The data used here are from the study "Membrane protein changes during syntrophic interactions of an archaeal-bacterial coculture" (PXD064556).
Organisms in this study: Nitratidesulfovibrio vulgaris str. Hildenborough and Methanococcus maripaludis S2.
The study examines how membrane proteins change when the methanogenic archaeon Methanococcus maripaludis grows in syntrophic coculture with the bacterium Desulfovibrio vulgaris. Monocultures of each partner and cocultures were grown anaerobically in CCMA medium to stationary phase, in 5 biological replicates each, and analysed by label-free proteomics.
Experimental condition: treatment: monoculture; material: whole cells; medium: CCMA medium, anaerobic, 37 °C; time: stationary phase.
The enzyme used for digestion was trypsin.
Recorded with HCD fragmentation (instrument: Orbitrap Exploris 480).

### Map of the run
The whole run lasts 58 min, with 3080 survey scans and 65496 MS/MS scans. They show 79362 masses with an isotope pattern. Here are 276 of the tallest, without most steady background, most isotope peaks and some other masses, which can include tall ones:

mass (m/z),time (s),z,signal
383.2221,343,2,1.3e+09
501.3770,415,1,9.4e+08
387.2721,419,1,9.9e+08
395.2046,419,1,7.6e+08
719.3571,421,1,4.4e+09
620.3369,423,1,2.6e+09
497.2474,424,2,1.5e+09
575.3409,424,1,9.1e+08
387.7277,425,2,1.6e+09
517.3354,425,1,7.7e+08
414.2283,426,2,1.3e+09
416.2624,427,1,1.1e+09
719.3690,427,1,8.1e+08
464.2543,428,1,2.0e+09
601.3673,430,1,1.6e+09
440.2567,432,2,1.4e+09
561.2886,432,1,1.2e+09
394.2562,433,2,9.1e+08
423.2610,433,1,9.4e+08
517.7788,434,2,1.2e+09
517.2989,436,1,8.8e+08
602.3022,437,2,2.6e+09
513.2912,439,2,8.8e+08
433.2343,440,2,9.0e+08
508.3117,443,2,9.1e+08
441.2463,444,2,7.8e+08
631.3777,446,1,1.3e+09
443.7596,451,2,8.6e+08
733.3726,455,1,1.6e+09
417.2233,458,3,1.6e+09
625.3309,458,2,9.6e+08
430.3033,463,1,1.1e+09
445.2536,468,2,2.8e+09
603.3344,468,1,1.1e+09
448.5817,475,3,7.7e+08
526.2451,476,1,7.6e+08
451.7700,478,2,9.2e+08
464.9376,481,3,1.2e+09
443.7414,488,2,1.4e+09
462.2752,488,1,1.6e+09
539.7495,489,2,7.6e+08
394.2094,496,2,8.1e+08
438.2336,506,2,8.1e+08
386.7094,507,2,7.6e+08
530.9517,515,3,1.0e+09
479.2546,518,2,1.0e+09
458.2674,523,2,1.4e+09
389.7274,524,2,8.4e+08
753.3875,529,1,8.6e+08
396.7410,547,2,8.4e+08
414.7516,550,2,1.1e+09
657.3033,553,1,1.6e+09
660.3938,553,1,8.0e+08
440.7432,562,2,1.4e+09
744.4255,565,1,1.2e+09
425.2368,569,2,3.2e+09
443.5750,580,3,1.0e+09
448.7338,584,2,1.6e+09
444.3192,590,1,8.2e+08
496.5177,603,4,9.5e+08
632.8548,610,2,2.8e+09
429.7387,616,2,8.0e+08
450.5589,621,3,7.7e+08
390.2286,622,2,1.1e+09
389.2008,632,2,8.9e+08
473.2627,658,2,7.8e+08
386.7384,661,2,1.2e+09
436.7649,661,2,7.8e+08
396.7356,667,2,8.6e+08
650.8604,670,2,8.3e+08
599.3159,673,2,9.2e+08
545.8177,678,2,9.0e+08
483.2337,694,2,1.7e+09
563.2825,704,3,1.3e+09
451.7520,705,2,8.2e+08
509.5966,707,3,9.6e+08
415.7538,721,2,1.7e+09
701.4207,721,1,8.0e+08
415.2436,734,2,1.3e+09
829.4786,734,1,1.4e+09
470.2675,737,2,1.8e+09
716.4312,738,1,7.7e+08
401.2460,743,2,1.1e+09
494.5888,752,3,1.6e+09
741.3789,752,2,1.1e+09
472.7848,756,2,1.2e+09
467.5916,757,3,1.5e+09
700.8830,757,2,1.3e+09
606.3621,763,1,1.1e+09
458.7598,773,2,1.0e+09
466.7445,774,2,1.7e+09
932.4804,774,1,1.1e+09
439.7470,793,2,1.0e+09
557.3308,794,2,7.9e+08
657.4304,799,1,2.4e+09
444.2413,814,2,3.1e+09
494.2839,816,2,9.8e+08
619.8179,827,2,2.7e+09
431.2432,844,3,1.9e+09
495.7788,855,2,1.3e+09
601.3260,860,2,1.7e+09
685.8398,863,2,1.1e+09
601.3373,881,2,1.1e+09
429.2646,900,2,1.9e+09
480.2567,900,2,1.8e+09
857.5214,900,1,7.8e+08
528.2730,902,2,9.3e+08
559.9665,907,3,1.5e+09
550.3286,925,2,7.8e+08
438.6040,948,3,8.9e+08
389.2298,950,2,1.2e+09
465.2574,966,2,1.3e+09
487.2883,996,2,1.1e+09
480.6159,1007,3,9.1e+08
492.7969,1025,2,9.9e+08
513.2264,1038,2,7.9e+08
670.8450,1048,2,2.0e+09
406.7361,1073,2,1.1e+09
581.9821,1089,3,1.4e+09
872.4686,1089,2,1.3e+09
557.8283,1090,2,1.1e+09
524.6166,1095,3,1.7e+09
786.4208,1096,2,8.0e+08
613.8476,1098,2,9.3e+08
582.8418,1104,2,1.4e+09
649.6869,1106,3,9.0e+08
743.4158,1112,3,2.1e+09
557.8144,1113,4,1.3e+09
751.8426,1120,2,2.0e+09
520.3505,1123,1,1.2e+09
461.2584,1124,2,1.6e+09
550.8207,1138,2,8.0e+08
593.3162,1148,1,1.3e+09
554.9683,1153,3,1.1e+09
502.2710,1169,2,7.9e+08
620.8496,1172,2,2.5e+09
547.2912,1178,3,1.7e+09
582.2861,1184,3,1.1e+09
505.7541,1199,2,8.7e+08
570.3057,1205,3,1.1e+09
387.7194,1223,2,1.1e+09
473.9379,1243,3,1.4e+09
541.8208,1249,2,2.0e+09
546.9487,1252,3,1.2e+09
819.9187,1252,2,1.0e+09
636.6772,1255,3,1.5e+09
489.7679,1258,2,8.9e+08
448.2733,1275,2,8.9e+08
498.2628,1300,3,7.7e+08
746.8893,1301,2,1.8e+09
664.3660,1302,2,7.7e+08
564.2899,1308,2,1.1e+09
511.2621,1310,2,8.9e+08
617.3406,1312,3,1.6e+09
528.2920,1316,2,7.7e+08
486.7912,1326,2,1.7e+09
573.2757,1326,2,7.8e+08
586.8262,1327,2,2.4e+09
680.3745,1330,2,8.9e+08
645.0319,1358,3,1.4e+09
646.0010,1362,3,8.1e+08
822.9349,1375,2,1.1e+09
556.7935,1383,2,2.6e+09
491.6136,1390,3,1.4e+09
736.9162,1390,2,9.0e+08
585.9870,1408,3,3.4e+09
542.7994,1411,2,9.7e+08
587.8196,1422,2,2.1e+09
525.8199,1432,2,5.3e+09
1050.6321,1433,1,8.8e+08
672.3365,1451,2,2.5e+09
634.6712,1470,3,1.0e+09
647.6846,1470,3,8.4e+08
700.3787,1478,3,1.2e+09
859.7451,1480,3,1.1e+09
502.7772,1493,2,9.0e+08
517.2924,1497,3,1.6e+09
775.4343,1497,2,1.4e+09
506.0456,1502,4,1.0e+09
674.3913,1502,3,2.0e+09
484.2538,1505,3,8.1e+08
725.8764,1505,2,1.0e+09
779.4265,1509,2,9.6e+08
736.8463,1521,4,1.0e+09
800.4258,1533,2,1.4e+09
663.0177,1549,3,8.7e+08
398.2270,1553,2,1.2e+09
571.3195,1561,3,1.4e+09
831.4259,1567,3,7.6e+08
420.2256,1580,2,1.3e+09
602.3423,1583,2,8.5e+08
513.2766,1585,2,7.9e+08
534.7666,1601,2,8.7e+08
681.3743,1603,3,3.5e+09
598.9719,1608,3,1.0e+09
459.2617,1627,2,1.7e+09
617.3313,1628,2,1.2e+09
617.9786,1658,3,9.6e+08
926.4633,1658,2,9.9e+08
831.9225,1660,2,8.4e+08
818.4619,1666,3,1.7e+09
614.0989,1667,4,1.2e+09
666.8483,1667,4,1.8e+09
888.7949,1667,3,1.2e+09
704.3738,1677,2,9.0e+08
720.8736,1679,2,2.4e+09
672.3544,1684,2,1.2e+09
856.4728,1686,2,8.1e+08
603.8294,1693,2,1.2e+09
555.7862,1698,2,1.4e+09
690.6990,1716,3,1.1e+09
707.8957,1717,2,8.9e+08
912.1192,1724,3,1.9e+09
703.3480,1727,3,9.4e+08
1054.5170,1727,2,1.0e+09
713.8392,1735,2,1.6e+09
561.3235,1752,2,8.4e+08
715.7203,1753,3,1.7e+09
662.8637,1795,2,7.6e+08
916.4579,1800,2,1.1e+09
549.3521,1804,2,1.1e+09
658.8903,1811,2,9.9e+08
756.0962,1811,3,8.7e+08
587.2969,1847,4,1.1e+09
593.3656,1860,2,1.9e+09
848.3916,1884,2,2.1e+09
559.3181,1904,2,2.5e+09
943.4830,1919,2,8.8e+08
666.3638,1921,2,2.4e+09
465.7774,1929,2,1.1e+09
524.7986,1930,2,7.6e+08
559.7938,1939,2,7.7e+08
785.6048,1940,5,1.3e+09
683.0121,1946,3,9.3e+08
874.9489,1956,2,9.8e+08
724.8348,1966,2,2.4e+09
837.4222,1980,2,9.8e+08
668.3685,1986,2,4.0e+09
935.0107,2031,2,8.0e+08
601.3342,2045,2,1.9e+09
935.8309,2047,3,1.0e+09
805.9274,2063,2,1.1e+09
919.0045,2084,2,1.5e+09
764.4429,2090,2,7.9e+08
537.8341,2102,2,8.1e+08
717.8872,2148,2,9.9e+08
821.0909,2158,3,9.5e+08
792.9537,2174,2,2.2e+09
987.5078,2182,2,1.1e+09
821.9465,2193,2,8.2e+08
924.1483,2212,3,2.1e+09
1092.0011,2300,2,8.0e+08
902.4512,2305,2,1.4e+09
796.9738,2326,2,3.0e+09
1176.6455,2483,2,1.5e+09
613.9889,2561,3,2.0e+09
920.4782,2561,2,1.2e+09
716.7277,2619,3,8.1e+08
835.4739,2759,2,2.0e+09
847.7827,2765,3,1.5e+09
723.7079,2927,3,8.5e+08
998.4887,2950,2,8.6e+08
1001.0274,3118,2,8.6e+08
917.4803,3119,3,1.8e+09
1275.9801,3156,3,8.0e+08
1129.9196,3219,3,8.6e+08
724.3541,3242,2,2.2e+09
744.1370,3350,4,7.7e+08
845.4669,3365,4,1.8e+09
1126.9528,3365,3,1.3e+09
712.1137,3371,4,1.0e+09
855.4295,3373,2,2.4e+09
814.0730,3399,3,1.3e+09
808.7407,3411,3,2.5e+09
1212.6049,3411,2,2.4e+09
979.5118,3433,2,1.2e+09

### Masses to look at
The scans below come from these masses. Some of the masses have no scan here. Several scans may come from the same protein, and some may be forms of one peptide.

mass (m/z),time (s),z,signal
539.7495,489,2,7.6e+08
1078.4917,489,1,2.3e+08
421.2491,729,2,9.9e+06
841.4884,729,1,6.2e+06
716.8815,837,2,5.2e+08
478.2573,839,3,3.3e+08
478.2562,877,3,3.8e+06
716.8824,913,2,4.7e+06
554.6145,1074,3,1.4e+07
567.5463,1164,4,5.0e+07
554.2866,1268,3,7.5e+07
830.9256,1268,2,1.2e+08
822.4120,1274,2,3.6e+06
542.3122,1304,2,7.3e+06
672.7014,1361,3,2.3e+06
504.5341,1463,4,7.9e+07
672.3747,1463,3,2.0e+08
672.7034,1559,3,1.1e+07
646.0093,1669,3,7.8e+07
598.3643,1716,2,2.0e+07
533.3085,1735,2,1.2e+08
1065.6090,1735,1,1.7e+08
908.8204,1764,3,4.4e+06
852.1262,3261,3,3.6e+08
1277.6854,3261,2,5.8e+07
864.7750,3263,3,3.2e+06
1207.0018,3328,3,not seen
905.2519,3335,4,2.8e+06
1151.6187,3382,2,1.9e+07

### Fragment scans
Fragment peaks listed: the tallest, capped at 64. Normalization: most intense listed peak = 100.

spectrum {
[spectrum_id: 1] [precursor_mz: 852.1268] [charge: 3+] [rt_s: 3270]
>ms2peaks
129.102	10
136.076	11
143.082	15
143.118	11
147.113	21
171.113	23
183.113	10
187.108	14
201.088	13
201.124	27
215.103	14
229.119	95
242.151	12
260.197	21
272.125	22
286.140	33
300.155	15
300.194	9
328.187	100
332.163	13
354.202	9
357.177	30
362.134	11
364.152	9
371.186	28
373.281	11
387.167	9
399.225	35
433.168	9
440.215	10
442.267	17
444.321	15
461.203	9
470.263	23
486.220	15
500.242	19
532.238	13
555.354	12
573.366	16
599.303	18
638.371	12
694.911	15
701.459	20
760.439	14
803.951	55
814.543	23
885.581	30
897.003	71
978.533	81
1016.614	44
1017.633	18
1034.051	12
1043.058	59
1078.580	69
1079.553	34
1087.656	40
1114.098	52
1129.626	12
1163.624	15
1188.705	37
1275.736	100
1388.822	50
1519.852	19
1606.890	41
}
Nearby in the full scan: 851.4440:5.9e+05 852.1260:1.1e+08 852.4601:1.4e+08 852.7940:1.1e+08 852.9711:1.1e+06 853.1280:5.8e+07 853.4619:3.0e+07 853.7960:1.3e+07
Rank 1: LDVAAEYSVSMLSTAMALKEALIK 99%
Protein: Methyl-coenzyme M reductase subunit beta (mcrB, Q6LWZ9)
Peak labels: 129.102 y1-H2O | 136.076 immonium Y | 143.082 int(AA) | 143.118 int(VA-CO) | 147.113 y1 | 171.113 int(VA) | 187.108 int(SV) | 201.088 int(AE) | 201.124 a2 | 215.103 int(DV) | 229.119 b2 | 242.151 int(VAA) | 260.197 y2 | 272.125 int(AAE) | 286.140 int(DVA) | 300.194 a3 | 328.187 b3 | 332.163 int(SML) | 357.177 int(DVAA) | 364.152 int(AEY) | 373.281 y3 | 399.225 b4 | 442.267 a5 | 444.321 y4 | 470.263 b5 | 555.354 y5-H2O | 573.366 y5 | 599.303 b6 | 638.371 y12^2 | 694.911 y13^2 | 701.459 y6 | 760.439 y14^2 | 803.951 y15^2 | 814.543 y7 | 885.581 y8 | 897.003 y17^2 | 978.533 y18^2 | 1016.614 y9 | 1034.051 y19-H2O^2 | 1043.058 y19^2 | 1078.580 y20^2 | 1087.656 y10 | 1114.098 y21^2 | 1163.624 y22^2 | 1188.705 y11 | 1275.736 y12 | 1388.822 y13 | 1519.852 y14 | 1606.890 y15

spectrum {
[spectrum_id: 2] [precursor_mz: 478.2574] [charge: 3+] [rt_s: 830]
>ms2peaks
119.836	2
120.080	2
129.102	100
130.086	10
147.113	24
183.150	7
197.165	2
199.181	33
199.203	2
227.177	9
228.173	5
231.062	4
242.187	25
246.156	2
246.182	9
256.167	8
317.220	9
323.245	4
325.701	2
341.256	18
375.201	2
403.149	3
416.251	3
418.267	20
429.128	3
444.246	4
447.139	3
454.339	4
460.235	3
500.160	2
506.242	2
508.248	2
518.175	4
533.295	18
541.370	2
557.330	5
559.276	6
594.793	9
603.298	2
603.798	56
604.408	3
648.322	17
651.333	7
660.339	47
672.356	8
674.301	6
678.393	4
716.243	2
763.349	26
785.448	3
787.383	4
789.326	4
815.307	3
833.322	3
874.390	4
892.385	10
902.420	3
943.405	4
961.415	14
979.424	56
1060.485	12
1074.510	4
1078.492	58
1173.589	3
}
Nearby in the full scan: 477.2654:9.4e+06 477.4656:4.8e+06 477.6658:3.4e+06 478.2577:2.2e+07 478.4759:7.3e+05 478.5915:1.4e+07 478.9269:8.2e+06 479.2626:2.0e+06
Rank 1: ILKVSEDDDTAVK 99%
Protein: Methyl-coenzyme M reductase subunit beta (mcrB, Q6LWZ9)
Peak labels: 129.102 y1-H2O | 130.086 y1-NH3 | 147.113 y1 | 199.181 a2 | 227.177 b2 | 228.173 y2-H2O | 231.062 int(DD) | 242.187 int(LK) | 246.182 y2 | 317.220 y3 | 341.256 int(LKV) | 403.149 int(DDTA) | 418.267 y4 | 444.246 int(KVSE) | 447.139 int(SEDD) | 454.339 b4 | 508.248 b9^2 | 533.295 y5 | 541.370 b5 | 594.793 y11-H2O^2 | 603.798 y11^2 | 648.322 y6 | 651.333 y12-H2O^2 | 660.339 y12^2 | 763.349 y7 | 785.448 b7 | 892.385 y8 | 961.415 y9-H2O | 979.424 y9 | 1060.485 y10-H2O | 1078.492 y10

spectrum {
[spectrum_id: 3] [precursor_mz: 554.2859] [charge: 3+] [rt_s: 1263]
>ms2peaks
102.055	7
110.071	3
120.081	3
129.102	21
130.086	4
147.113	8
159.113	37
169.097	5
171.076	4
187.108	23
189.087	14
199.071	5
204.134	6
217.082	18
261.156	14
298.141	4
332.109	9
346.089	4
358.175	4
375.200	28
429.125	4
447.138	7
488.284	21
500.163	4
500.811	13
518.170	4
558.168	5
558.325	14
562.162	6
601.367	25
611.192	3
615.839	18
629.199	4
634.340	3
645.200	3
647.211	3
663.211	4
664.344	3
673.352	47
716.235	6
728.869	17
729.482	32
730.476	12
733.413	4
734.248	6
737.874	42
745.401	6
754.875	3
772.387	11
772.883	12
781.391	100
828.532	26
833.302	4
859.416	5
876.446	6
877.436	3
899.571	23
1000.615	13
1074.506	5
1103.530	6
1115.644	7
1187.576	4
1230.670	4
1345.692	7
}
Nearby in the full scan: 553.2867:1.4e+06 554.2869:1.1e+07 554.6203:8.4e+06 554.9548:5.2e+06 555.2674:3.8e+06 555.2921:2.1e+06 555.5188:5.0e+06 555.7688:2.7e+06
Rank 1: VSEDDDTAVKIINGGK 50% / VSEDDDTAVKLINGGK 50%
The sequence fits with Ile and with Leu.
Protein: Methyl-coenzyme M reductase subunit beta (mcrB, Q6LWZ9)
Peak labels under the best match: 102.055 immonium E | 129.102 y1-H2O | 130.086 y1-NH3 | 147.113 y1 | 159.113 a2 | 169.097 b2-H2O | 187.108 b2 | 189.087 int(SE-CO) | 199.071 int(SE-H2O) | 204.134 y2 | 217.082 int(SE) | 261.156 y3 | 298.141 b3-H2O | 332.109 int(SED) | 346.089 int(DDD) | 358.175 y4-NH3 | 375.200 y4 | 447.138 int(SEDD) | 488.284 y5 | 500.811 y10^2 | 558.325 y11^2 | 601.367 y6 | 615.839 y12^2 | 664.344 y13-H2O^2 | 673.352 y13^2 | 728.869 y14-H2O^2 | 737.874 y14^2 | 772.387 y15-H2O^2 | 772.883 y15-NH3^2 | 781.391 y15^2 | 828.532 y8 | 899.571 y9 | 1000.615 y10 | 1115.644 y11 | 1230.670 y12 | 1345.692 y13

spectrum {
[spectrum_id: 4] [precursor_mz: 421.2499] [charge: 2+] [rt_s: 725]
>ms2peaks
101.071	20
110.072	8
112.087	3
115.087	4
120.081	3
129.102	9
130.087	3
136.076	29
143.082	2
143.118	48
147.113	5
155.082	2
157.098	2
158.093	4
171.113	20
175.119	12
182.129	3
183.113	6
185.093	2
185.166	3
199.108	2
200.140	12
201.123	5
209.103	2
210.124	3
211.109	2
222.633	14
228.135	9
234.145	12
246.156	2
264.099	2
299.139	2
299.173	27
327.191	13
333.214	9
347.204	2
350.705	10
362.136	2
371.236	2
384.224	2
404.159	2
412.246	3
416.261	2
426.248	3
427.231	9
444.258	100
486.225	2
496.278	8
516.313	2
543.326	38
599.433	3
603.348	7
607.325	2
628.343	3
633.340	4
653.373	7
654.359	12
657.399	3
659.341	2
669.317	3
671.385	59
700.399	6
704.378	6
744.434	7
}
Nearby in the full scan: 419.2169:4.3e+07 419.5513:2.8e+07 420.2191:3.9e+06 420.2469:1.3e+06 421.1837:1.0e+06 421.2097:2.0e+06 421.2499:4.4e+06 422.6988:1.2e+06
Rank 1: AVQVPTAR 99%
Protein: Methyl-coenzyme M reductase subunit beta (mcrB, Q6LWZ9)
Peak labels: 101.071 immonium Q | 112.087 immonium R-NH3 | 143.118 a2 | 158.093 y1-NH3 | 171.113 b2 | 175.119 y1 | 199.108 int(PT) | 200.140 int(VQ-CO) | 222.633 y4^2 | 228.135 int(VQ) | 246.156 y2 | 299.173 b3 | 327.191 y6-H2O^2 | 347.204 y3 | 412.246 prec-H2O^2 | 426.248 y4-H2O | 427.231 y4-NH3 | 444.258 y4 | 543.326 y5 | 653.373 y6-H2O | 654.359 y6-NH3 | 671.385 y6

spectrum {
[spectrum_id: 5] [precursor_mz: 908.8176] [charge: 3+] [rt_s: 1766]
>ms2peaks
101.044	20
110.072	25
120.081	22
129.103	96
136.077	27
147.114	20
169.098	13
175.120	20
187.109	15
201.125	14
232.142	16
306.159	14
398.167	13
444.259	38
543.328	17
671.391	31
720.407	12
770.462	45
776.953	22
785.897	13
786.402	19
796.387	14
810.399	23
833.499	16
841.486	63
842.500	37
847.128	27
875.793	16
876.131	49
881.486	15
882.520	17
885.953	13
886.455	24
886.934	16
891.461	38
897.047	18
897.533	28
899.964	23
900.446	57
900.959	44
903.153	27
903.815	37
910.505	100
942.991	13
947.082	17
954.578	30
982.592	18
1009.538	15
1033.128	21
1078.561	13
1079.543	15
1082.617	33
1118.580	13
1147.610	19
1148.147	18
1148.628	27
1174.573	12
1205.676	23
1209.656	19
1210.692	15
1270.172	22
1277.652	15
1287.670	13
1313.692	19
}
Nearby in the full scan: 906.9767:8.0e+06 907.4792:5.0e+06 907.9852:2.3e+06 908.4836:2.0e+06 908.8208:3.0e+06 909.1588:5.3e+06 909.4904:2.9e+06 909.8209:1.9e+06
Against scan 4, the neutral mass is about 1882.95 Da heavier. Recurring here: that scan's y1, y4, y5 and y6.
Rank 1: VSEDDDTAVKIINGGKQLAVQVPTAR 90%
Protein: Methyl-coenzyme M reductase subunit beta (mcrB, Q6LWZ9)
Peak labels: 169.098 b2-H2O | 175.120 y1 | 187.109 b2 | 444.259 y4 | 543.328 y5 | 671.391 y6 | 770.462 y7 | 841.486 y8 | 885.953 b17^2 | 886.455 b17^2+i | 897.047 y17^2 | 903.153 prec-NH3^3 | 954.578 y9

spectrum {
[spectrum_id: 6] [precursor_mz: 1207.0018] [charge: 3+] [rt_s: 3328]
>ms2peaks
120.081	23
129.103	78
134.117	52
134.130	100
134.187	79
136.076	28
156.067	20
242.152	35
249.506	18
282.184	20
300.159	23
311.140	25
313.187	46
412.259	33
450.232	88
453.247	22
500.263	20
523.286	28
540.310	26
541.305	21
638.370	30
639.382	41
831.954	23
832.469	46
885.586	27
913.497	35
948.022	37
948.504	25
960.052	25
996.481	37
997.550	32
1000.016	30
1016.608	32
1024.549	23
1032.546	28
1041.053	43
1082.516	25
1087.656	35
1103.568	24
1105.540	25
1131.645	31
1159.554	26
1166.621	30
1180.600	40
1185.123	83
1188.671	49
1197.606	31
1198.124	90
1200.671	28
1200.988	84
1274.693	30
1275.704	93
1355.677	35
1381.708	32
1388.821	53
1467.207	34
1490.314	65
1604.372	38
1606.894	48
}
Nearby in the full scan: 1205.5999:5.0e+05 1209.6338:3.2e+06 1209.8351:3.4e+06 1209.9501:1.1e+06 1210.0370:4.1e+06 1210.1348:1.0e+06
Rank 1: QLAVQVPTARLDVAAEYSVSMLSTAMALKEALIK selected as M+1 90%
Protein: Methyl-coenzyme M reductase subunit beta (mcrB, Q6LWZ9)
Peak labels: 129.103 y1-H2O | 136.076 immonium Y | 242.152 b2 | 313.187 b3 | 412.259 b4 | 523.286 b5-NH3 | 540.310 b5 | 638.370 y12^2 | 639.382 b6 | 831.954 b16^2 | 885.586 y8 | 913.497 b17^2 | 948.022 b18-H2O^2 | 948.504 b18-NH3^2 | 997.550 b19-H2O^2 | 1016.608 y9 | 1041.053 b20-H2O^2 | 1087.656 y10 | 1200.671 prec-H2O^3 | 1200.988 prec-NH3^3 | 1275.704 b12-NH3 | 1388.821 y13 | 1490.314 y28^2 | 1606.894 y15

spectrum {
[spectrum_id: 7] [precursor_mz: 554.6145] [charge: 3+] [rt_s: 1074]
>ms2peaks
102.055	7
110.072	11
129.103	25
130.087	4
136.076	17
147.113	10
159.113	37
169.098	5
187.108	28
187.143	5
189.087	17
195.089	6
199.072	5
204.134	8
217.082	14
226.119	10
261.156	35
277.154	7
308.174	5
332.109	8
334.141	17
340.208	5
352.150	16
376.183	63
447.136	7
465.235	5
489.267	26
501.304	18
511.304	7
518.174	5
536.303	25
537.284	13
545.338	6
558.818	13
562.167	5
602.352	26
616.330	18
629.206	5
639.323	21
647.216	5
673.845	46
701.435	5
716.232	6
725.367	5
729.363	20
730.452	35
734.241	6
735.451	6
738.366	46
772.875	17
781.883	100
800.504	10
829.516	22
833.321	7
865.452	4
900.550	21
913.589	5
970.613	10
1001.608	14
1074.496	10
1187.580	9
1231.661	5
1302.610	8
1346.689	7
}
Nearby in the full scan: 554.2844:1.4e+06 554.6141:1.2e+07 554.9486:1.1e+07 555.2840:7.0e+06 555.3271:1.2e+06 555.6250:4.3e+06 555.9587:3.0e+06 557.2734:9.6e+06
Rank 1: VSEDDDTAVKIIN(+0.98)GGK 50% / VSEDDDTAVKLIN(+0.98)GGK 50%
The sequence fits with Ile and with Leu.
Protein: Methyl-coenzyme M reductase subunit beta (mcrB, Q6LWZ9)
Peak labels under the best match: 102.055 immonium E | 129.103 y1-H2O | 130.087 y1-NH3 | 147.113 y1 | 159.113 a2 | 169.098 b2-H2O | 187.108 b2 | 189.087 int(SE-CO) | 199.072 int(SE-H2O) | 204.134 y2 | 217.082 int(SE) | 261.156 y3 | 332.109 int(SED) | 376.183 y4 | 447.136 int(SEDD) | 489.267 y5 | 501.304 y10^2 | 558.818 y11^2 | 602.352 y6 | 616.330 y12^2 | 673.845 y13^2 | 729.363 y14-H2O^2 | 730.452 y7 | 738.366 y14^2 | 772.875 y15-H2O^2 | 781.883 y15^2 | 829.516 y8 | 833.321 b8 | 900.550 y9 | 1001.608 y10 | 1231.661 y12 | 1346.689 y13

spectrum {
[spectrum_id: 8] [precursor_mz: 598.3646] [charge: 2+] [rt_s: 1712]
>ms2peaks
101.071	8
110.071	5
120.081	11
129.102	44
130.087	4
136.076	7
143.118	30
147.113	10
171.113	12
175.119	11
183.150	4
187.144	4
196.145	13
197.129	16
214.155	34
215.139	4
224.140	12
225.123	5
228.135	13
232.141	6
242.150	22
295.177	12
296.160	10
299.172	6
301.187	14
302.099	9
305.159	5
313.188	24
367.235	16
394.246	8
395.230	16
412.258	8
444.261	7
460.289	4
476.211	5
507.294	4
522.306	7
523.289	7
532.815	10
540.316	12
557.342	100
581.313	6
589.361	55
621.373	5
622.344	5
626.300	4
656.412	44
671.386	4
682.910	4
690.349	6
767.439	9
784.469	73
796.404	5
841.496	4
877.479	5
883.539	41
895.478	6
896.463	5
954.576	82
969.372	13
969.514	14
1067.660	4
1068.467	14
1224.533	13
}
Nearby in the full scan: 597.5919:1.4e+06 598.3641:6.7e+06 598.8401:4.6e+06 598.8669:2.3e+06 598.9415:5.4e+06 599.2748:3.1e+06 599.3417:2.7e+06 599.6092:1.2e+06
Rank 1: QLAVQVPTARL 99%
Protein: Methyl-coenzyme M reductase subunit beta (mcrB, Q6LWZ9)
Peak labels: 101.071 a1 | 143.118 int(AV-CO) | 171.113 int(AV) | 197.129 int(VP) | 214.155 a2 | 224.140 b2-H2O | 225.123 b2-NH3 | 228.135 int(VQ) | 242.150 b2 | 295.177 b3-H2O | 296.160 b3-NH3 | 299.172 int(AVQ) | 313.188 b3 | 394.246 b4-H2O | 395.230 b4-NH3 | 412.258 b4 | 460.289 y4 | 522.306 b5-H2O | 523.289 b5-NH3 | 532.815 b10^2 | 540.316 b5 | 557.342 y5 | 589.361 prec-H2O^2 | 621.373 b6-H2O | 656.412 y6 | 767.439 y7-NH3 | 784.469 y7 | 883.539 y8 | 954.576 y9 | 1067.660 y10

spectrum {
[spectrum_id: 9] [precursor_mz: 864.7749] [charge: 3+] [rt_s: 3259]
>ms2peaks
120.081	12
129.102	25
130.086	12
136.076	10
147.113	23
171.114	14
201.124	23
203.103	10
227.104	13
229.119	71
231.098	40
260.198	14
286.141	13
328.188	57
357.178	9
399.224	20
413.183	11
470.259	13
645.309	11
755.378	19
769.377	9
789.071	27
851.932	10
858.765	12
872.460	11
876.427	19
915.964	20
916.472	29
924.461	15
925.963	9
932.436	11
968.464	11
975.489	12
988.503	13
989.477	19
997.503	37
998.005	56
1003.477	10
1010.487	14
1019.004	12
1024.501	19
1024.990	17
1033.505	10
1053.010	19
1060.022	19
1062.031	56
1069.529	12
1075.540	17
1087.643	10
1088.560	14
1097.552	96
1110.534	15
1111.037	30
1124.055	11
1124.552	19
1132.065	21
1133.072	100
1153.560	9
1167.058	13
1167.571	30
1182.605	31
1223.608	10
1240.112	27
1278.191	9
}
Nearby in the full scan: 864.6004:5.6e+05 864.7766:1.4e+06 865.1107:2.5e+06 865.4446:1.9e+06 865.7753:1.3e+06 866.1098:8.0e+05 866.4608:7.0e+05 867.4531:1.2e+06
Rank 1: none found

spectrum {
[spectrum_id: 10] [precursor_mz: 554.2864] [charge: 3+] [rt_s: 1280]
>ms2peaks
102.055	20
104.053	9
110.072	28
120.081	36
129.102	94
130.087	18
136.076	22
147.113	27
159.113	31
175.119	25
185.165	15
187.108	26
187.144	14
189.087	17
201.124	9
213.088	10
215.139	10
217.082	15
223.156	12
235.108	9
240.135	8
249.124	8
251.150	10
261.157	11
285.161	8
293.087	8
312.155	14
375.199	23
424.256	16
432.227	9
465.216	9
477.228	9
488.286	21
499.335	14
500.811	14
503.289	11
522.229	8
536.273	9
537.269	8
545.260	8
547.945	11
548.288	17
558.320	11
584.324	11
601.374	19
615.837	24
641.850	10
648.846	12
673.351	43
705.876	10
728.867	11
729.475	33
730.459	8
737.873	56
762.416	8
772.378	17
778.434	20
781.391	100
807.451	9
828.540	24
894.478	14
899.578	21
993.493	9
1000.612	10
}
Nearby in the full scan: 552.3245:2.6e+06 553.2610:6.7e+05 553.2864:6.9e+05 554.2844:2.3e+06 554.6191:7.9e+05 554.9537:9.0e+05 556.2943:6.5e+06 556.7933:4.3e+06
Rank 1: VSEDDDTAVKIINGGK 50% / VSEDDDTAVKLINGGK 50%
The sequence fits with Ile and with Leu.
Protein: Methyl-coenzyme M reductase subunit beta (mcrB, Q6LWZ9)
Peak labels under the best match: 102.055 immonium E | 129.102 y1-H2O | 130.087 y1-NH3 | 147.113 y1 | 159.113 a2 | 187.108 b2 | 189.087 int(SE-CO) | 217.082 int(SE) | 261.157 y3 | 375.199 y4 | 488.286 y5 | 500.811 y10^2 | 522.229 b10-NH3^2 | 548.288 prec-H2O^3 | 558.320 y11^2 | 601.374 y6 | 615.837 y12^2 | 673.351 y13^2 | 728.867 y14-H2O^2 | 729.475 y7 | 737.873 y14^2 | 772.378 y15-H2O^2 | 781.391 y15^2 | 828.540 y8 | 899.578 y9 | 1000.612 y10

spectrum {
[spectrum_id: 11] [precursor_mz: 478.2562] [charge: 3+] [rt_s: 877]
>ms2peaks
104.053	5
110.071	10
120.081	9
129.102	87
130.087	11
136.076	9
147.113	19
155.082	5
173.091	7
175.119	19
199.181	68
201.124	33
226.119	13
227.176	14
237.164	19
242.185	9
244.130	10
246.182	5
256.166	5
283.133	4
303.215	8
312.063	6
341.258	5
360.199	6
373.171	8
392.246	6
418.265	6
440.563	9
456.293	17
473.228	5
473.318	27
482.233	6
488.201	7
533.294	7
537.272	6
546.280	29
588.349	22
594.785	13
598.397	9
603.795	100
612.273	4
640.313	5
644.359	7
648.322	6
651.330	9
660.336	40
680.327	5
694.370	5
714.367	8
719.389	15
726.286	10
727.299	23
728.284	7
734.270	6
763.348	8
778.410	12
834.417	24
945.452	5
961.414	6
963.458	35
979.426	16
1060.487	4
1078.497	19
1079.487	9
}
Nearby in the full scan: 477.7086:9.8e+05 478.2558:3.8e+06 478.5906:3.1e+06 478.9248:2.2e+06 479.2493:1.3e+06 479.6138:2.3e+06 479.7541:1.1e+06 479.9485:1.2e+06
Same precursor as scan 2. The peaks in common include scan 2's y4, y5, y6, y7, y9, y10, y11^2 and y12^2.
Rank 1: ILKVSEDDDTAVK 99%
Protein: Methyl-coenzyme M reductase subunit beta (mcrB, Q6LWZ9)
Peak labels: 129.102 y1-H2O | 130.087 y1-NH3 | 147.113 y1 | 155.082 int(TA-H2O) | 173.091 int(TA) | 199.181 a2 | 201.124 y4-NH3^2 | 227.176 b2 | 242.185 int(LK) | 246.182 y2 | 341.258 int(LKV) | 373.171 y7-H2O^2 | 418.265 y4 | 440.563 y12^3 | 533.294 y5 | 594.785 y11-H2O^2 | 603.795 y11^2 | 648.322 y6 | 651.330 y12-H2O^2 | 660.336 y12^2 | 763.348 y7 | 961.414 y9-H2O | 979.426 y9 | 1060.487 y10-H2O | 1078.497 y10

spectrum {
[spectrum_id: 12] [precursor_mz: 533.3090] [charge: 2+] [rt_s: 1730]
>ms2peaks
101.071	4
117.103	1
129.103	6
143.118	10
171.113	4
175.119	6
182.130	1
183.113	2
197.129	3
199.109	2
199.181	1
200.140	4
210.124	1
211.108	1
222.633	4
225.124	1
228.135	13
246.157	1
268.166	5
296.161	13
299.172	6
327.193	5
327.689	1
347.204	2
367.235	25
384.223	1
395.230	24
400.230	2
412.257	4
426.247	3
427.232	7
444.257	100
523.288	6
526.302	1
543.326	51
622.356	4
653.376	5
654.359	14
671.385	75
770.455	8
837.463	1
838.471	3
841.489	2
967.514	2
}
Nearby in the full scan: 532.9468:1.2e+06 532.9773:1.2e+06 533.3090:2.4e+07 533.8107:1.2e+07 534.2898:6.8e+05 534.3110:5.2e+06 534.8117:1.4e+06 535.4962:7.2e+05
Compared with scan 4, the neutral mass is about 224.12 Da heavier. The peaks in common include scan 4's y1, y2, y3, y4, y5 and y6. Moved by the same mass: that scan's b2 to 395.230 (b4 here), b3 to 523.288 (b5 here).
Rank 1: (-17.03)-QLAVQVPTAR 99%
Protein: Methyl-coenzyme M reductase subunit beta (mcrB, Q6LWZ9)
Peak labels: 101.071 immonium Q | 143.118 int(AV-CO) | 171.113 int(AV) | 175.119 y1 | 197.129 a2 | 199.109 int(PT) | 200.140 int(VQ-CO) | 225.124 b2 | 228.135 int(VQ) | 246.157 y2 | 268.166 a3 | 296.161 b3 | 299.172 int(AVQ) | 327.193 y6-H2O^2 | 347.204 y3 | 367.235 a4 | 395.230 b4 | 412.257 int(LAVQ) | 426.247 y4-H2O | 427.232 y4-NH3 | 444.257 y4 | 523.288 b5 | 526.302 y5-NH3 | 543.326 y5 | 622.356 b6 | 653.376 y6-H2O | 654.359 y6-NH3 | 671.385 y6 | 770.455 y7 | 841.489 y8

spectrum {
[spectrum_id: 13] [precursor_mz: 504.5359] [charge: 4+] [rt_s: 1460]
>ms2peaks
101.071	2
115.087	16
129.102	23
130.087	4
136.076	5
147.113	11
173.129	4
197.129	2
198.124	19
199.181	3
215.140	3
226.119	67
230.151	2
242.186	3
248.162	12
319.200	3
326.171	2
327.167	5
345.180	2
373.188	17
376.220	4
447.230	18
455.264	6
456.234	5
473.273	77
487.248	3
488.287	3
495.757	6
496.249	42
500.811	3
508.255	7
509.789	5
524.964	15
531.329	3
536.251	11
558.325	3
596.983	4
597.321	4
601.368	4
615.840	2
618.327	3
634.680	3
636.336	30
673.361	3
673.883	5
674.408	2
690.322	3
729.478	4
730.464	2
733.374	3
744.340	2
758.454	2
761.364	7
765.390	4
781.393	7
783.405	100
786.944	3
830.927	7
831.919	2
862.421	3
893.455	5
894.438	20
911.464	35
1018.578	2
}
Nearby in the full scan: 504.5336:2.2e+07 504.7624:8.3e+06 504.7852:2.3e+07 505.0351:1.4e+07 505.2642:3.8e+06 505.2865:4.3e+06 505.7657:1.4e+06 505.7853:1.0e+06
Rank 1: ILKVSEDDDTAVKIINGGK 45% / ILKVSEDDDTAVKLINGGK 45%
The sequence fits with Ile and with Leu.
Protein: Methyl-coenzyme M reductase subunit beta (mcrB, Q6LWZ9)
Peak labels under the best match: 129.102 y1-H2O | 130.087 y1-NH3 | 147.113 y1 | 199.181 a2 | 488.287 y5 | 500.811 y10^2 | 508.255 b9^2 | 558.325 y11^2 | 596.983 y17^3 | 597.321 y17^3+i | 601.368 y6 | 615.840 y12^2 | 634.680 y18^3 | 673.361 y13^2 | 781.393 y15^2 | 830.927 y16^2

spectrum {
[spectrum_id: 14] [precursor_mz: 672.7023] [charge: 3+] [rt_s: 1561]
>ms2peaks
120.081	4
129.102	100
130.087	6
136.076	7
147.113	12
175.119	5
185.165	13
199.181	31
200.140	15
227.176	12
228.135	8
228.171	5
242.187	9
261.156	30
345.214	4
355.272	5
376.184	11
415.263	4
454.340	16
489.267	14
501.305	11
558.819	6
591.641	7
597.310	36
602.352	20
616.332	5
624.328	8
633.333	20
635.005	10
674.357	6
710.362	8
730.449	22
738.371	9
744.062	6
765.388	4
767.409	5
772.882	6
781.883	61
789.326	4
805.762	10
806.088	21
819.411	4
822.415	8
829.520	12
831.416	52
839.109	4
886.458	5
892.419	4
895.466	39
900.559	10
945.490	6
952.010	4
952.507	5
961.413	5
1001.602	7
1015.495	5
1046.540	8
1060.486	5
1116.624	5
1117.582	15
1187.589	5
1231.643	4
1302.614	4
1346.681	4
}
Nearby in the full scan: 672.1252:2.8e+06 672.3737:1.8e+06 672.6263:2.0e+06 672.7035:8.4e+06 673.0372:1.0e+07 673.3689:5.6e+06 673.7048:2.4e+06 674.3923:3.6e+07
Rank 1: ILKVSEDDDTAVKIIN(+0.98)GGK 50% / ILKVSEDDDTAVKLIN(+0.98)GGK 50%
The sequence fits with Ile and with Leu.
Protein: Methyl-coenzyme M reductase subunit beta (mcrB, Q6LWZ9)
Peak labels under the best match: 129.102 y1-H2O | 130.087 y1-NH3 | 147.113 y1 | 199.181 a2 | 227.176 b2 | 228.171 int(KV) | 242.187 int(LK) | 261.156 y3 | 355.272 b3 | 376.184 y4 | 415.263 y8^2 | 454.340 b4 | 489.267 y5 | 501.305 y10^2 | 558.819 y11^2 | 597.310 y17^3 | 602.352 y6 | 616.332 y12^2 | 635.005 y18^3 | 730.449 y7 | 738.371 y14^2 | 772.882 y15-H2O^2 | 781.883 y15^2 | 822.415 y16-H2O^2 | 829.520 y8 | 831.416 y16^2 | 886.458 y17-H2O^2 | 895.466 y17^2 | 900.559 y9 | 952.010 y18^2 | 952.507 y18^2+i | 1001.602 y10 | 1015.495 b9 | 1116.624 y11 | 1187.589 b11 | 1346.681 y13

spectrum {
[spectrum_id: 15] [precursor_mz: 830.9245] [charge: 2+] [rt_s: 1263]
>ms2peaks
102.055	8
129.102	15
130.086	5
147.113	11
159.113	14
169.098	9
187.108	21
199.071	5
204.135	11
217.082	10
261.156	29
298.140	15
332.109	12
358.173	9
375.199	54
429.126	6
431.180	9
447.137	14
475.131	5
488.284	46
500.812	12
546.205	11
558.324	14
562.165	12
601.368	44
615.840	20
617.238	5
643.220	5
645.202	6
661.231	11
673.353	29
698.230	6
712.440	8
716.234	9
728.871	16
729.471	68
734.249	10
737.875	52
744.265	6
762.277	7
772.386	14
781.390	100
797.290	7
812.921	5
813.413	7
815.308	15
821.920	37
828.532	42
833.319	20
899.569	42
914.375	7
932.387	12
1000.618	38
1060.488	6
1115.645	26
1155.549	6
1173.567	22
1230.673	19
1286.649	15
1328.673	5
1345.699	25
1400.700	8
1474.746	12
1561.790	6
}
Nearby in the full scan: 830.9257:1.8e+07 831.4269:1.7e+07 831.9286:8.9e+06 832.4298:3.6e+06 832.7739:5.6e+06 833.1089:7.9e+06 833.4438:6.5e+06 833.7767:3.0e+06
Rank 1: VSEDDDTAVKIINGGK 50% / VSEDDDTAVKLINGGK 50%
The sequence fits with Ile and with Leu.
Protein: Methyl-coenzyme M reductase subunit beta (mcrB, Q6LWZ9)
Peak labels under the best match: 102.055 immonium E | 129.102 y1-H2O | 130.086 y1-NH3 | 147.113 y1 | 159.113 a2 | 169.098 b2-H2O | 187.108 b2 | 199.071 int(SE-H2O) | 204.135 y2 | 217.082 int(SE) | 261.156 y3 | 298.140 b3-H2O | 332.109 int(SED) | 358.173 y4-NH3 | 375.199 y4 | 431.180 b4 | 447.137 int(SEDD) | 475.131 int(EDDD) | 488.284 y5 | 500.812 y10^2 | 546.205 b5 | 558.324 y11^2 | 601.368 y6 | 615.840 y12^2 | 643.220 b6-H2O | 661.231 b6 | 673.353 y13^2 | 712.440 y7-NH3 | 728.871 y14-H2O^2 | 737.875 y14^2 | 744.265 b7-H2O | 762.277 b7 | 772.386 y15-H2O^2 | 781.390 y15^2 | 815.308 b8-H2O | 821.920 prec-H2O^2 | 828.532 y8 | 833.319 b8 | 899.569 y9 | 914.375 b9-H2O | 932.387 b9 | 1000.618 y10 | 1060.488 b10 | 1115.645 y11 | 1155.549 b11-H2O | 1173.567 b11 | 1230.673 y12 | 1286.649 b12 | 1328.673 y13-NH3 | 1345.699 y13 | 1400.700 b13 | 1474.746 y14

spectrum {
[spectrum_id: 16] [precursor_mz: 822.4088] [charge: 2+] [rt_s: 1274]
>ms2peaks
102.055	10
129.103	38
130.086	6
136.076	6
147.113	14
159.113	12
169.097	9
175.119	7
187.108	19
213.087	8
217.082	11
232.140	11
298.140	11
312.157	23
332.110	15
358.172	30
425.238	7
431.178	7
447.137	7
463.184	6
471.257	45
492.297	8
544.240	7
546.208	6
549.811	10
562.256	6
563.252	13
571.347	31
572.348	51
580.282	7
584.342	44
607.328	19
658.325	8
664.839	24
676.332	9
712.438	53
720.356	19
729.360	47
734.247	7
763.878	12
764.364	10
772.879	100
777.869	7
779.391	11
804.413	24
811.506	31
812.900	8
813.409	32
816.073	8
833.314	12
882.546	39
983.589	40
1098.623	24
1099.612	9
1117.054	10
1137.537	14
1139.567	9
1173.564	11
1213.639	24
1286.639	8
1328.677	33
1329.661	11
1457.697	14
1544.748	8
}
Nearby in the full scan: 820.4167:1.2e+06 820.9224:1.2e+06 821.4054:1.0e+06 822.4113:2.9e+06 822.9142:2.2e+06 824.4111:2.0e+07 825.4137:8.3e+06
Rank 1: VSEDDDTAVKIIN(-17.03)GGK 35% / VSEDDDTAVKLIN(-17.03)GGK 35%
The sequence fits with Ile and with Leu.
Protein: Methyl-coenzyme M reductase subunit beta (mcrB, Q6LWZ9), if the peptide is right
Peak labels under the best match: 102.055 immonium E | 129.103 y1-H2O | 130.086 y1-NH3 | 147.113 y1 | 159.113 a2 | 169.097 b2-H2O | 187.108 b2 | 217.082 int(SE) | 298.140 b3-H2O | 332.110 int(SED) | 358.172 y4 | 431.178 b4 | 447.137 int(SEDD) | 471.257 y5 | 492.297 y10^2 | 546.208 b5 | 549.811 y11^2 | 584.342 y6 | 607.328 y12^2 | 664.839 y13^2 | 712.438 y7 | 720.356 y14-H2O^2 | 729.360 y14^2 | 763.878 y15-H2O^2 | 764.364 y15-NH3^2 | 772.879 y15^2 | 811.506 y8 | 813.409 prec-H2O^2 | 833.314 b8 | 882.546 y9 | 983.589 y10 | 1098.623 y11 | 1173.564 b11 | 1213.639 y12 | 1286.639 b12 | 1328.677 y13 | 1457.697 y14 | 1544.748 y15

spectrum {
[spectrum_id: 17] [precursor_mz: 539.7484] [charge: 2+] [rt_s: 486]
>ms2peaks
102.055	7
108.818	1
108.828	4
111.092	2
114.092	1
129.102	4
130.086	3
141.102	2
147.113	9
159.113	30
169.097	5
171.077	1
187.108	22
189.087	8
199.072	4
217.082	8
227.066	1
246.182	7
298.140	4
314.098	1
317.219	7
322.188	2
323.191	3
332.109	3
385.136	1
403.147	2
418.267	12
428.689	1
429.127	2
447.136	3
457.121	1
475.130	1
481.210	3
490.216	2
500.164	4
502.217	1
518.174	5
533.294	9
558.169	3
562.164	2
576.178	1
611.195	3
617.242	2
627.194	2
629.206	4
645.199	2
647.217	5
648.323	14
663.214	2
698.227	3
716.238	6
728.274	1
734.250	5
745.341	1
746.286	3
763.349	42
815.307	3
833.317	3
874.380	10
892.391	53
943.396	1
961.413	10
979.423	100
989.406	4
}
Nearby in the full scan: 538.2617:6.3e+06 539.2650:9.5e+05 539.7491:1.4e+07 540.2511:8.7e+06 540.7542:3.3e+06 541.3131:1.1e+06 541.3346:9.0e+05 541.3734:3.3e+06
Relative to scan 11, this peptide measures about 354.26 Da lighter. The peaks in common include that scan's y1, y2, y4, y5, y6, y7 and y9.
Rank 1: VSEDDDTAVK 99%
Protein: Methyl-coenzyme M reductase subunit beta (mcrB, Q6LWZ9)
Peak labels: 102.055 immonium E | 129.102 y1-H2O | 130.086 y1-NH3 | 147.113 y1 | 159.113 a2 | 169.097 b2-H2O | 187.108 b2 | 189.087 int(SE-CO) | 199.072 int(SE-H2O) | 217.082 int(SE) | 246.182 y2 | 298.140 b3-H2O | 314.098 int(SED-H2O) | 317.219 y3 | 332.109 int(SED) | 403.147 int(DDTA) | 418.267 y4 | 447.136 int(SEDD) | 475.130 int(EDDD) | 481.210 y9-H2O^2 | 490.216 y9^2 | 533.294 y5 | 648.323 y6 | 745.341 y7-H2O | 763.349 y7 | 815.307 b8-H2O | 833.317 b8 | 874.380 y8-H2O | 892.391 y8 | 961.413 y9-H2O | 979.423 y9

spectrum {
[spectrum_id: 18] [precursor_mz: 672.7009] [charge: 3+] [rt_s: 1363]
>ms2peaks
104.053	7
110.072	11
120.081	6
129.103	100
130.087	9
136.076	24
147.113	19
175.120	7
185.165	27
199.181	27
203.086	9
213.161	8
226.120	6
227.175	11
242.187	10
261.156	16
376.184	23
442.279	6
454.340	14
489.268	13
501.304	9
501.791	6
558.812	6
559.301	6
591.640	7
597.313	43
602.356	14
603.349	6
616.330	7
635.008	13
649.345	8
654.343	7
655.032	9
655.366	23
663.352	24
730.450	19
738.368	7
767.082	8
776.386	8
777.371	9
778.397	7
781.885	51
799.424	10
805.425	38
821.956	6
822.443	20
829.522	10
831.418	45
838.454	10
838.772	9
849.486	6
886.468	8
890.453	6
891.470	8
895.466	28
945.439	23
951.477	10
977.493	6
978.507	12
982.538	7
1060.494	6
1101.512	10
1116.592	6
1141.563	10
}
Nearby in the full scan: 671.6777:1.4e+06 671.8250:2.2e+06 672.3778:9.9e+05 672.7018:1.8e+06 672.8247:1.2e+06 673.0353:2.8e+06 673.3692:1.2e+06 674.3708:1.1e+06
Rank 1: ILKVSEDDDTAVKIIN(+0.98)GGK 50% / ILKVSEDDDTAVKLIN(+0.98)GGK 50%
The sequence fits with Ile and with Leu.
Protein: Methyl-coenzyme M reductase subunit beta (mcrB, Q6LWZ9)
Peak labels under the best match: 129.103 y1-H2O | 130.087 y1-NH3 | 147.113 y1 | 199.181 a2 | 227.175 b2 | 261.156 y3 | 376.184 y4 | 454.340 b4 | 489.268 y5 | 501.304 y10^2 | 597.313 y17^3 | 602.356 y6 | 616.330 y12^2 | 635.008 y18^3 | 730.450 y7 | 738.368 y14^2 | 781.885 y15^2 | 829.522 y8 | 831.418 y16^2 | 886.468 y17-H2O^2 | 895.466 y17^2

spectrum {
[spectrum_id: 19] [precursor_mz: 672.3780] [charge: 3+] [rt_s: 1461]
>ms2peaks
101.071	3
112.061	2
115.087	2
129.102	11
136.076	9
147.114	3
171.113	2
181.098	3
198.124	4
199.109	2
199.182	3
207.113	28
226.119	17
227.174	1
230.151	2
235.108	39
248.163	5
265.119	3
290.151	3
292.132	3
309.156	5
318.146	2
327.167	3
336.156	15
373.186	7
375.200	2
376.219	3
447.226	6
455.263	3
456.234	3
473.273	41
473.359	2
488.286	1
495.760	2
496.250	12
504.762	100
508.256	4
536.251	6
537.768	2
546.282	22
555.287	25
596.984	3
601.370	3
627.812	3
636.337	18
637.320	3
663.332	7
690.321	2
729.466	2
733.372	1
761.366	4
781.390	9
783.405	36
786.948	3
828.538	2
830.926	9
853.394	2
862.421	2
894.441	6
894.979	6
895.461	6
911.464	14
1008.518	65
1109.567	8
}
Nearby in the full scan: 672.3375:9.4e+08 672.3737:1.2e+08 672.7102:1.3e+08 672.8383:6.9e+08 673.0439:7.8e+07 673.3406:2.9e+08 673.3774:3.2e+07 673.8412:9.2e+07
Rank 1: ILKVSEDDDTAVKIINGGK 45% / ILKVSEDDDTAVKLINGGK 45%
The sequence fits with Ile and with Leu.
Protein: Methyl-coenzyme M reductase subunit beta (mcrB, Q6LWZ9)
Peak labels under the best match: 129.102 y1-H2O | 147.114 y1 | 199.182 a2 | 227.174 b2 | 375.200 y4 | 488.286 y5 | 508.256 b9^2 | 596.984 y17^3 | 601.370 y6 | 729.466 y7 | 781.390 y15^2 | 828.538 y8 | 830.926 y16^2 | 894.979 y17^2
Probably mixed in: AYTPQFYPGATK, charge 2, m/z 672.33; its peaks: 235.108 b2 | 248.163 y2 | 336.156 b3 | 376.219 y4 | 473.273 y5 | 636.337 y6 | 783.405 y7 | 911.464 y8 | 1008.518 y9 | 1109.567 y10

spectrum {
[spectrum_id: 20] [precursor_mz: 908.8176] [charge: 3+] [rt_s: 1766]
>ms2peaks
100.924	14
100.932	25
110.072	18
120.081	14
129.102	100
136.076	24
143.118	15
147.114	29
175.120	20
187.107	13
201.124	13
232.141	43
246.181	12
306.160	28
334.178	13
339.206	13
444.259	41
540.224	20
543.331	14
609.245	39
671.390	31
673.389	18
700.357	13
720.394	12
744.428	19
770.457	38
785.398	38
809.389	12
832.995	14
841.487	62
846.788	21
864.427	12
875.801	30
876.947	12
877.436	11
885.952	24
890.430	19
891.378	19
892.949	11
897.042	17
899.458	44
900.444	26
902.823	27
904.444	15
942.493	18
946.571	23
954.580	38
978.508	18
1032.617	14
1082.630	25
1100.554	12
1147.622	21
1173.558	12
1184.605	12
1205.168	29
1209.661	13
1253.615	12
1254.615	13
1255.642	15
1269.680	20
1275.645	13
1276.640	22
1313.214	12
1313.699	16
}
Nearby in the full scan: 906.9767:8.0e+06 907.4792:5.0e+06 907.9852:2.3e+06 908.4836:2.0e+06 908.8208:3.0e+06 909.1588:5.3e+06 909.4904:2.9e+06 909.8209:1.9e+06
Same precursor as scan 5 and at about the same time. The peaks in common include scan 5's y1, y4, y5, y6, y7, y8, y9 and y17^2.
Rank 1: VSEDDDTAVKIINGGKQLAVQVPTAR 90%
Protein: Methyl-coenzyme M reductase subunit beta (mcrB, Q6LWZ9)
Peak labels: 175.120 y1 | 187.107 b2 | 444.259 y4 | 543.331 y5 | 671.390 y6 | 770.457 y7 | 832.995 y16^2 | 841.487 y8 | 846.788 y24^3 | 875.801 y25^3 | 876.947 b17-H2O^2 | 877.436 b17-NH3^2 | 885.952 b17^2 | 897.042 y17^2 | 902.823 prec-H2O^3 | 942.493 b18^2 | 946.571 y18^2 | 954.580 y9 | 1032.617 y20^2 | 1082.630 y10 | 1173.558 b11 | 1205.168 y23^2 | 1269.680 y24^2 | 1313.214 y25^2

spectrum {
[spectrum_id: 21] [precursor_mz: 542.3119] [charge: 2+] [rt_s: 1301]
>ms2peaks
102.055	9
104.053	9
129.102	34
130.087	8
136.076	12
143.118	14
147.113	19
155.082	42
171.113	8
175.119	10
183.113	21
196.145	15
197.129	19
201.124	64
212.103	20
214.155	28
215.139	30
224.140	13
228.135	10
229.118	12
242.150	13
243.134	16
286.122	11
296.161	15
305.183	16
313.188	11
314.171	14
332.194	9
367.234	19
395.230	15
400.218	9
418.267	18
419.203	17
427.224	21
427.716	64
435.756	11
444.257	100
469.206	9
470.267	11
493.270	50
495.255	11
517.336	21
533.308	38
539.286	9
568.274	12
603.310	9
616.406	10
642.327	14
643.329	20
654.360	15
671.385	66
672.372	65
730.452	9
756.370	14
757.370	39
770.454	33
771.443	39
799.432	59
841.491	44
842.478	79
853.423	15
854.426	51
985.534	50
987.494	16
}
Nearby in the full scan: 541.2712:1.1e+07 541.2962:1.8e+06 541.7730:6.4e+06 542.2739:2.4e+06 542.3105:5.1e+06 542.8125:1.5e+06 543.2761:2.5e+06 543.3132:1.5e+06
Against scan 12, this peptide measures about 18.01 Da heavier. Shared peaks include scan 12's y1, y4, y6, y7 and y8. Shifted by that mass: that scan's b2 to 243.134, b3 to 314.171.
Rank 1: Q(+0.98)LAVQVPTAR 60% / QLAVQ(+0.98)VPTAR 30%
Positional isomers that this scan does not fully resolve.
Protein: Methyl-coenzyme M reductase subunit beta (mcrB, Q6LWZ9)
Peak labels under the best match: 102.055 a1 | 175.119 y1 | 215.139 a2 | 243.134 b2 | 296.161 b3-H2O | 314.171 b3 | 395.230 b4-H2O | 444.257 y4 | 533.308 prec-H2O^2 | 654.360 y6-NH3 | 671.385 y6 | 770.454 y7 | 841.491 y8

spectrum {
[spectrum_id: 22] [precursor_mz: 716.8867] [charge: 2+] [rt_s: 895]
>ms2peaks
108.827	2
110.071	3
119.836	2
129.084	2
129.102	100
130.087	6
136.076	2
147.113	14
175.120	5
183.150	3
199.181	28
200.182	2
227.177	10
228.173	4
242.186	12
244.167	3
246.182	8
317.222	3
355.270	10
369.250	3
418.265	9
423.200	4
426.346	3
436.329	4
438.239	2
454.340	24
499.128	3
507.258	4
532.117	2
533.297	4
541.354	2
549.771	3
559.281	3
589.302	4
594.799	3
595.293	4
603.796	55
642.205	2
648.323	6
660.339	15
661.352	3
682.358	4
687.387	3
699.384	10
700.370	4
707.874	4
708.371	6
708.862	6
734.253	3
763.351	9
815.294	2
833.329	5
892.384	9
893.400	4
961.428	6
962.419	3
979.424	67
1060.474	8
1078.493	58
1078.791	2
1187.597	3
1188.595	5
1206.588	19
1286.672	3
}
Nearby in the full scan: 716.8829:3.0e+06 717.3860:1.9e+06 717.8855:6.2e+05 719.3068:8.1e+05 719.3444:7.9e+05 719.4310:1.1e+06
The same neutral mass as scan 2, in a different charge state. The peaks in common include scan 2's y5, y6, y7, y8, y9, y10, y11^2 and y12^2.
Rank 1: ILKVSEDDDTAVK 99%
Protein: Methyl-coenzyme M reductase subunit beta (mcrB, Q6LWZ9)
Peak labels: 129.102 y1-H2O | 130.087 y1-NH3 | 147.113 y1 | 199.181 a2 | 200.182 a2+i | 227.177 b2 | 228.173 y2-H2O | 242.186 int(LK) | 246.182 y2 | 317.222 y3 | 355.270 b3 | 418.265 y4 | 426.346 a4 | 436.329 b4-H2O | 454.340 b4 | 533.297 y5 | 549.771 b10-H2O^2 | 594.799 y11-H2O^2 | 595.293 y11-NH3^2 | 603.796 y11^2 | 648.323 y6 | 660.339 y12^2 | 707.874 prec-H2O^2 | 708.371 prec-NH3^2 | 763.351 y7 | 892.384 y8 | 961.428 y9-H2O | 979.424 y9 | 1060.474 y10-H2O | 1078.493 y10 | 1187.597 b11 | 1188.595 y11-H2O | 1206.588 y11

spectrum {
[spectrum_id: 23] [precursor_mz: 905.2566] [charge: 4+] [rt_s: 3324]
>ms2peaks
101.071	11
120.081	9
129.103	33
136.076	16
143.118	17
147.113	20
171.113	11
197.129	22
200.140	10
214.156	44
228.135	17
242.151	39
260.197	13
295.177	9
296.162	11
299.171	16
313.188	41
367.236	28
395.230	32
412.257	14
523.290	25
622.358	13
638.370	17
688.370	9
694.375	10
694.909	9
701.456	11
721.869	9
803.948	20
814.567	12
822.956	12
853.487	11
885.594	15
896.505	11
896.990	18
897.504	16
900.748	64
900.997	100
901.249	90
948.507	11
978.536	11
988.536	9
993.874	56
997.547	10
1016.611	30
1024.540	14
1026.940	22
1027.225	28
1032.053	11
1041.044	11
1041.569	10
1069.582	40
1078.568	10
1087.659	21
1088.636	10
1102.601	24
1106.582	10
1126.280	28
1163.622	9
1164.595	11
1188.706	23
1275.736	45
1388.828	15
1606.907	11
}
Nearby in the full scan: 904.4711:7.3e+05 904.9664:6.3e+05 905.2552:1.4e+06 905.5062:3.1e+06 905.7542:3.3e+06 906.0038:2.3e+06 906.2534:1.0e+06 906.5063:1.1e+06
Compared with scan 1, the neutral mass is about 1063.64 Da heavier. Recurring here: that scan's y13, y13^2, y15, y15^2, y17^2, y18^2, y20^2 and y22^2.
Rank 1: QLAVQVPTARLDVAAEYSVSMLSTAMALKEALIK 90%
Protein: Methyl-coenzyme M reductase subunit beta (mcrB, Q6LWZ9)
Peak labels: 101.071 a1 | 129.103 y1-H2O | 136.076 immonium Y | 143.118 int(AV-CO) | 147.113 y1 | 171.113 int(AV) | 197.129 int(VP) | 200.140 int(VQ-CO) | 214.156 a2 | 228.135 int(VQ) | 242.151 b2 | 260.197 y2 | 295.177 b3-H2O | 296.162 b3-NH3 | 299.171 int(AVQ) | 313.188 b3 | 395.230 b4-NH3 | 412.257 b4 | 523.290 b5-NH3 | 622.358 b6-NH3 | 638.370 y12^2 | 694.909 y13^2 | 701.456 y6 | 803.948 y15^2 | 822.956 b16-H2O^2 | 853.487 y16^2 | 896.990 y17^2 | 900.748 prec-H2O^4 | 900.997 prec-NH3^4 | 901.249 prec-NH3^4+i | 948.507 b18-NH3^2 | 978.536 y18^2 | 993.874 y28^3 | 997.547 b19-H2O^2 | 1016.611 y9 | 1041.044 b20-H2O^2 | 1069.582 y30^3 | 1078.568 y20^2 | 1087.659 y10 | 1102.601 y31^3 | 1106.582 b21-H2O^2 | 1126.280 y32^3 | 1163.622 y22^2 | 1188.706 y11 | 1275.736 y12 | 1388.828 y13 | 1606.907 y15

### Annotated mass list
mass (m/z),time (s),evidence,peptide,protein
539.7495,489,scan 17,VSEDDDTAVK,mcrB
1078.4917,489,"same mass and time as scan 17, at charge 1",VSEDDDTAVK,mcrB
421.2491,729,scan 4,AVQVPTAR,mcrB
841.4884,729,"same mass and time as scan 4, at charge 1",AVQVPTAR,mcrB
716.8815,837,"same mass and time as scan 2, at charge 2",ILKVSEDDDTAVK,mcrB
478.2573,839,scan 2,ILKVSEDDDTAVK,mcrB
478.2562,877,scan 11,ILKVSEDDDTAVK,mcrB
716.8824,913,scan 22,ILKVSEDDDTAVK,mcrB
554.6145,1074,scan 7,VSEDDDTAVKIIN(+0.98)GGK (I or L uncertain),mcrB
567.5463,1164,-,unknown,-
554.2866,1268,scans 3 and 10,VSEDDDTAVKIINGGK (I or L uncertain),mcrB
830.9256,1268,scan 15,VSEDDDTAVKIINGGK (I or L uncertain),mcrB
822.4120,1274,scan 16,VSEDDDTAVKIIN(-17.03)GGK (only a guess),"mcrB, if the peptide is right"
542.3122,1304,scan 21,Q(+0.98)LAVQVPTAR (site uncertain),mcrB
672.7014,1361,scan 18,ILKVSEDDDTAVKIIN(+0.98)GGK (I or L uncertain),mcrB
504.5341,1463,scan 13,ILKVSEDDDTAVKIINGGK (I or L uncertain),mcrB
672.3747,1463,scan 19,ILKVSEDDDTAVKIINGGK (I or L uncertain),mcrB
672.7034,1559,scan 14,ILKVSEDDDTAVKIIN(+0.98)GGK (I or L uncertain),mcrB
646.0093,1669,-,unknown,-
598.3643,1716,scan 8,QLAVQVPTARL,mcrB
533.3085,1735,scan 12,(-17.03)-QLAVQVPTAR,mcrB
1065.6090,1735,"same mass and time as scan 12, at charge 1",(-17.03)-QLAVQVPTAR,mcrB
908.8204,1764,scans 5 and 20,VSEDDDTAVKIINGGKQLAVQVPTAR,mcrB
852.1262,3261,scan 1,LDVAAEYSVSMLSTAMALKEALIK,mcrB
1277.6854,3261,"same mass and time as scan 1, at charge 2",LDVAAEYSVSMLSTAMALKEALIK,mcrB
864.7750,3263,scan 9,unknown,-
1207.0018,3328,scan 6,QLAVQVPTARLDVAAEYSVSMLSTAMALKEALIK selected as M+1,mcrB
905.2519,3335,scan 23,QLAVQVPTARLDVAAEYSVSMLSTAMALKEALIK,mcrB
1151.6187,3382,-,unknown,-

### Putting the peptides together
- Scans 1, 2, 3, 4, 5, 6, 7, 8, 10, 11, 12, 13, 14, 15, 17, 18, 19, 20, 21, 22 and 23: 10 peptides of Methyl-coenzyme M reductase subunit beta (mcrB, Q6LWZ9). These scans cover residues 92-144 of its 443 residues. Scan 16 may belong here too.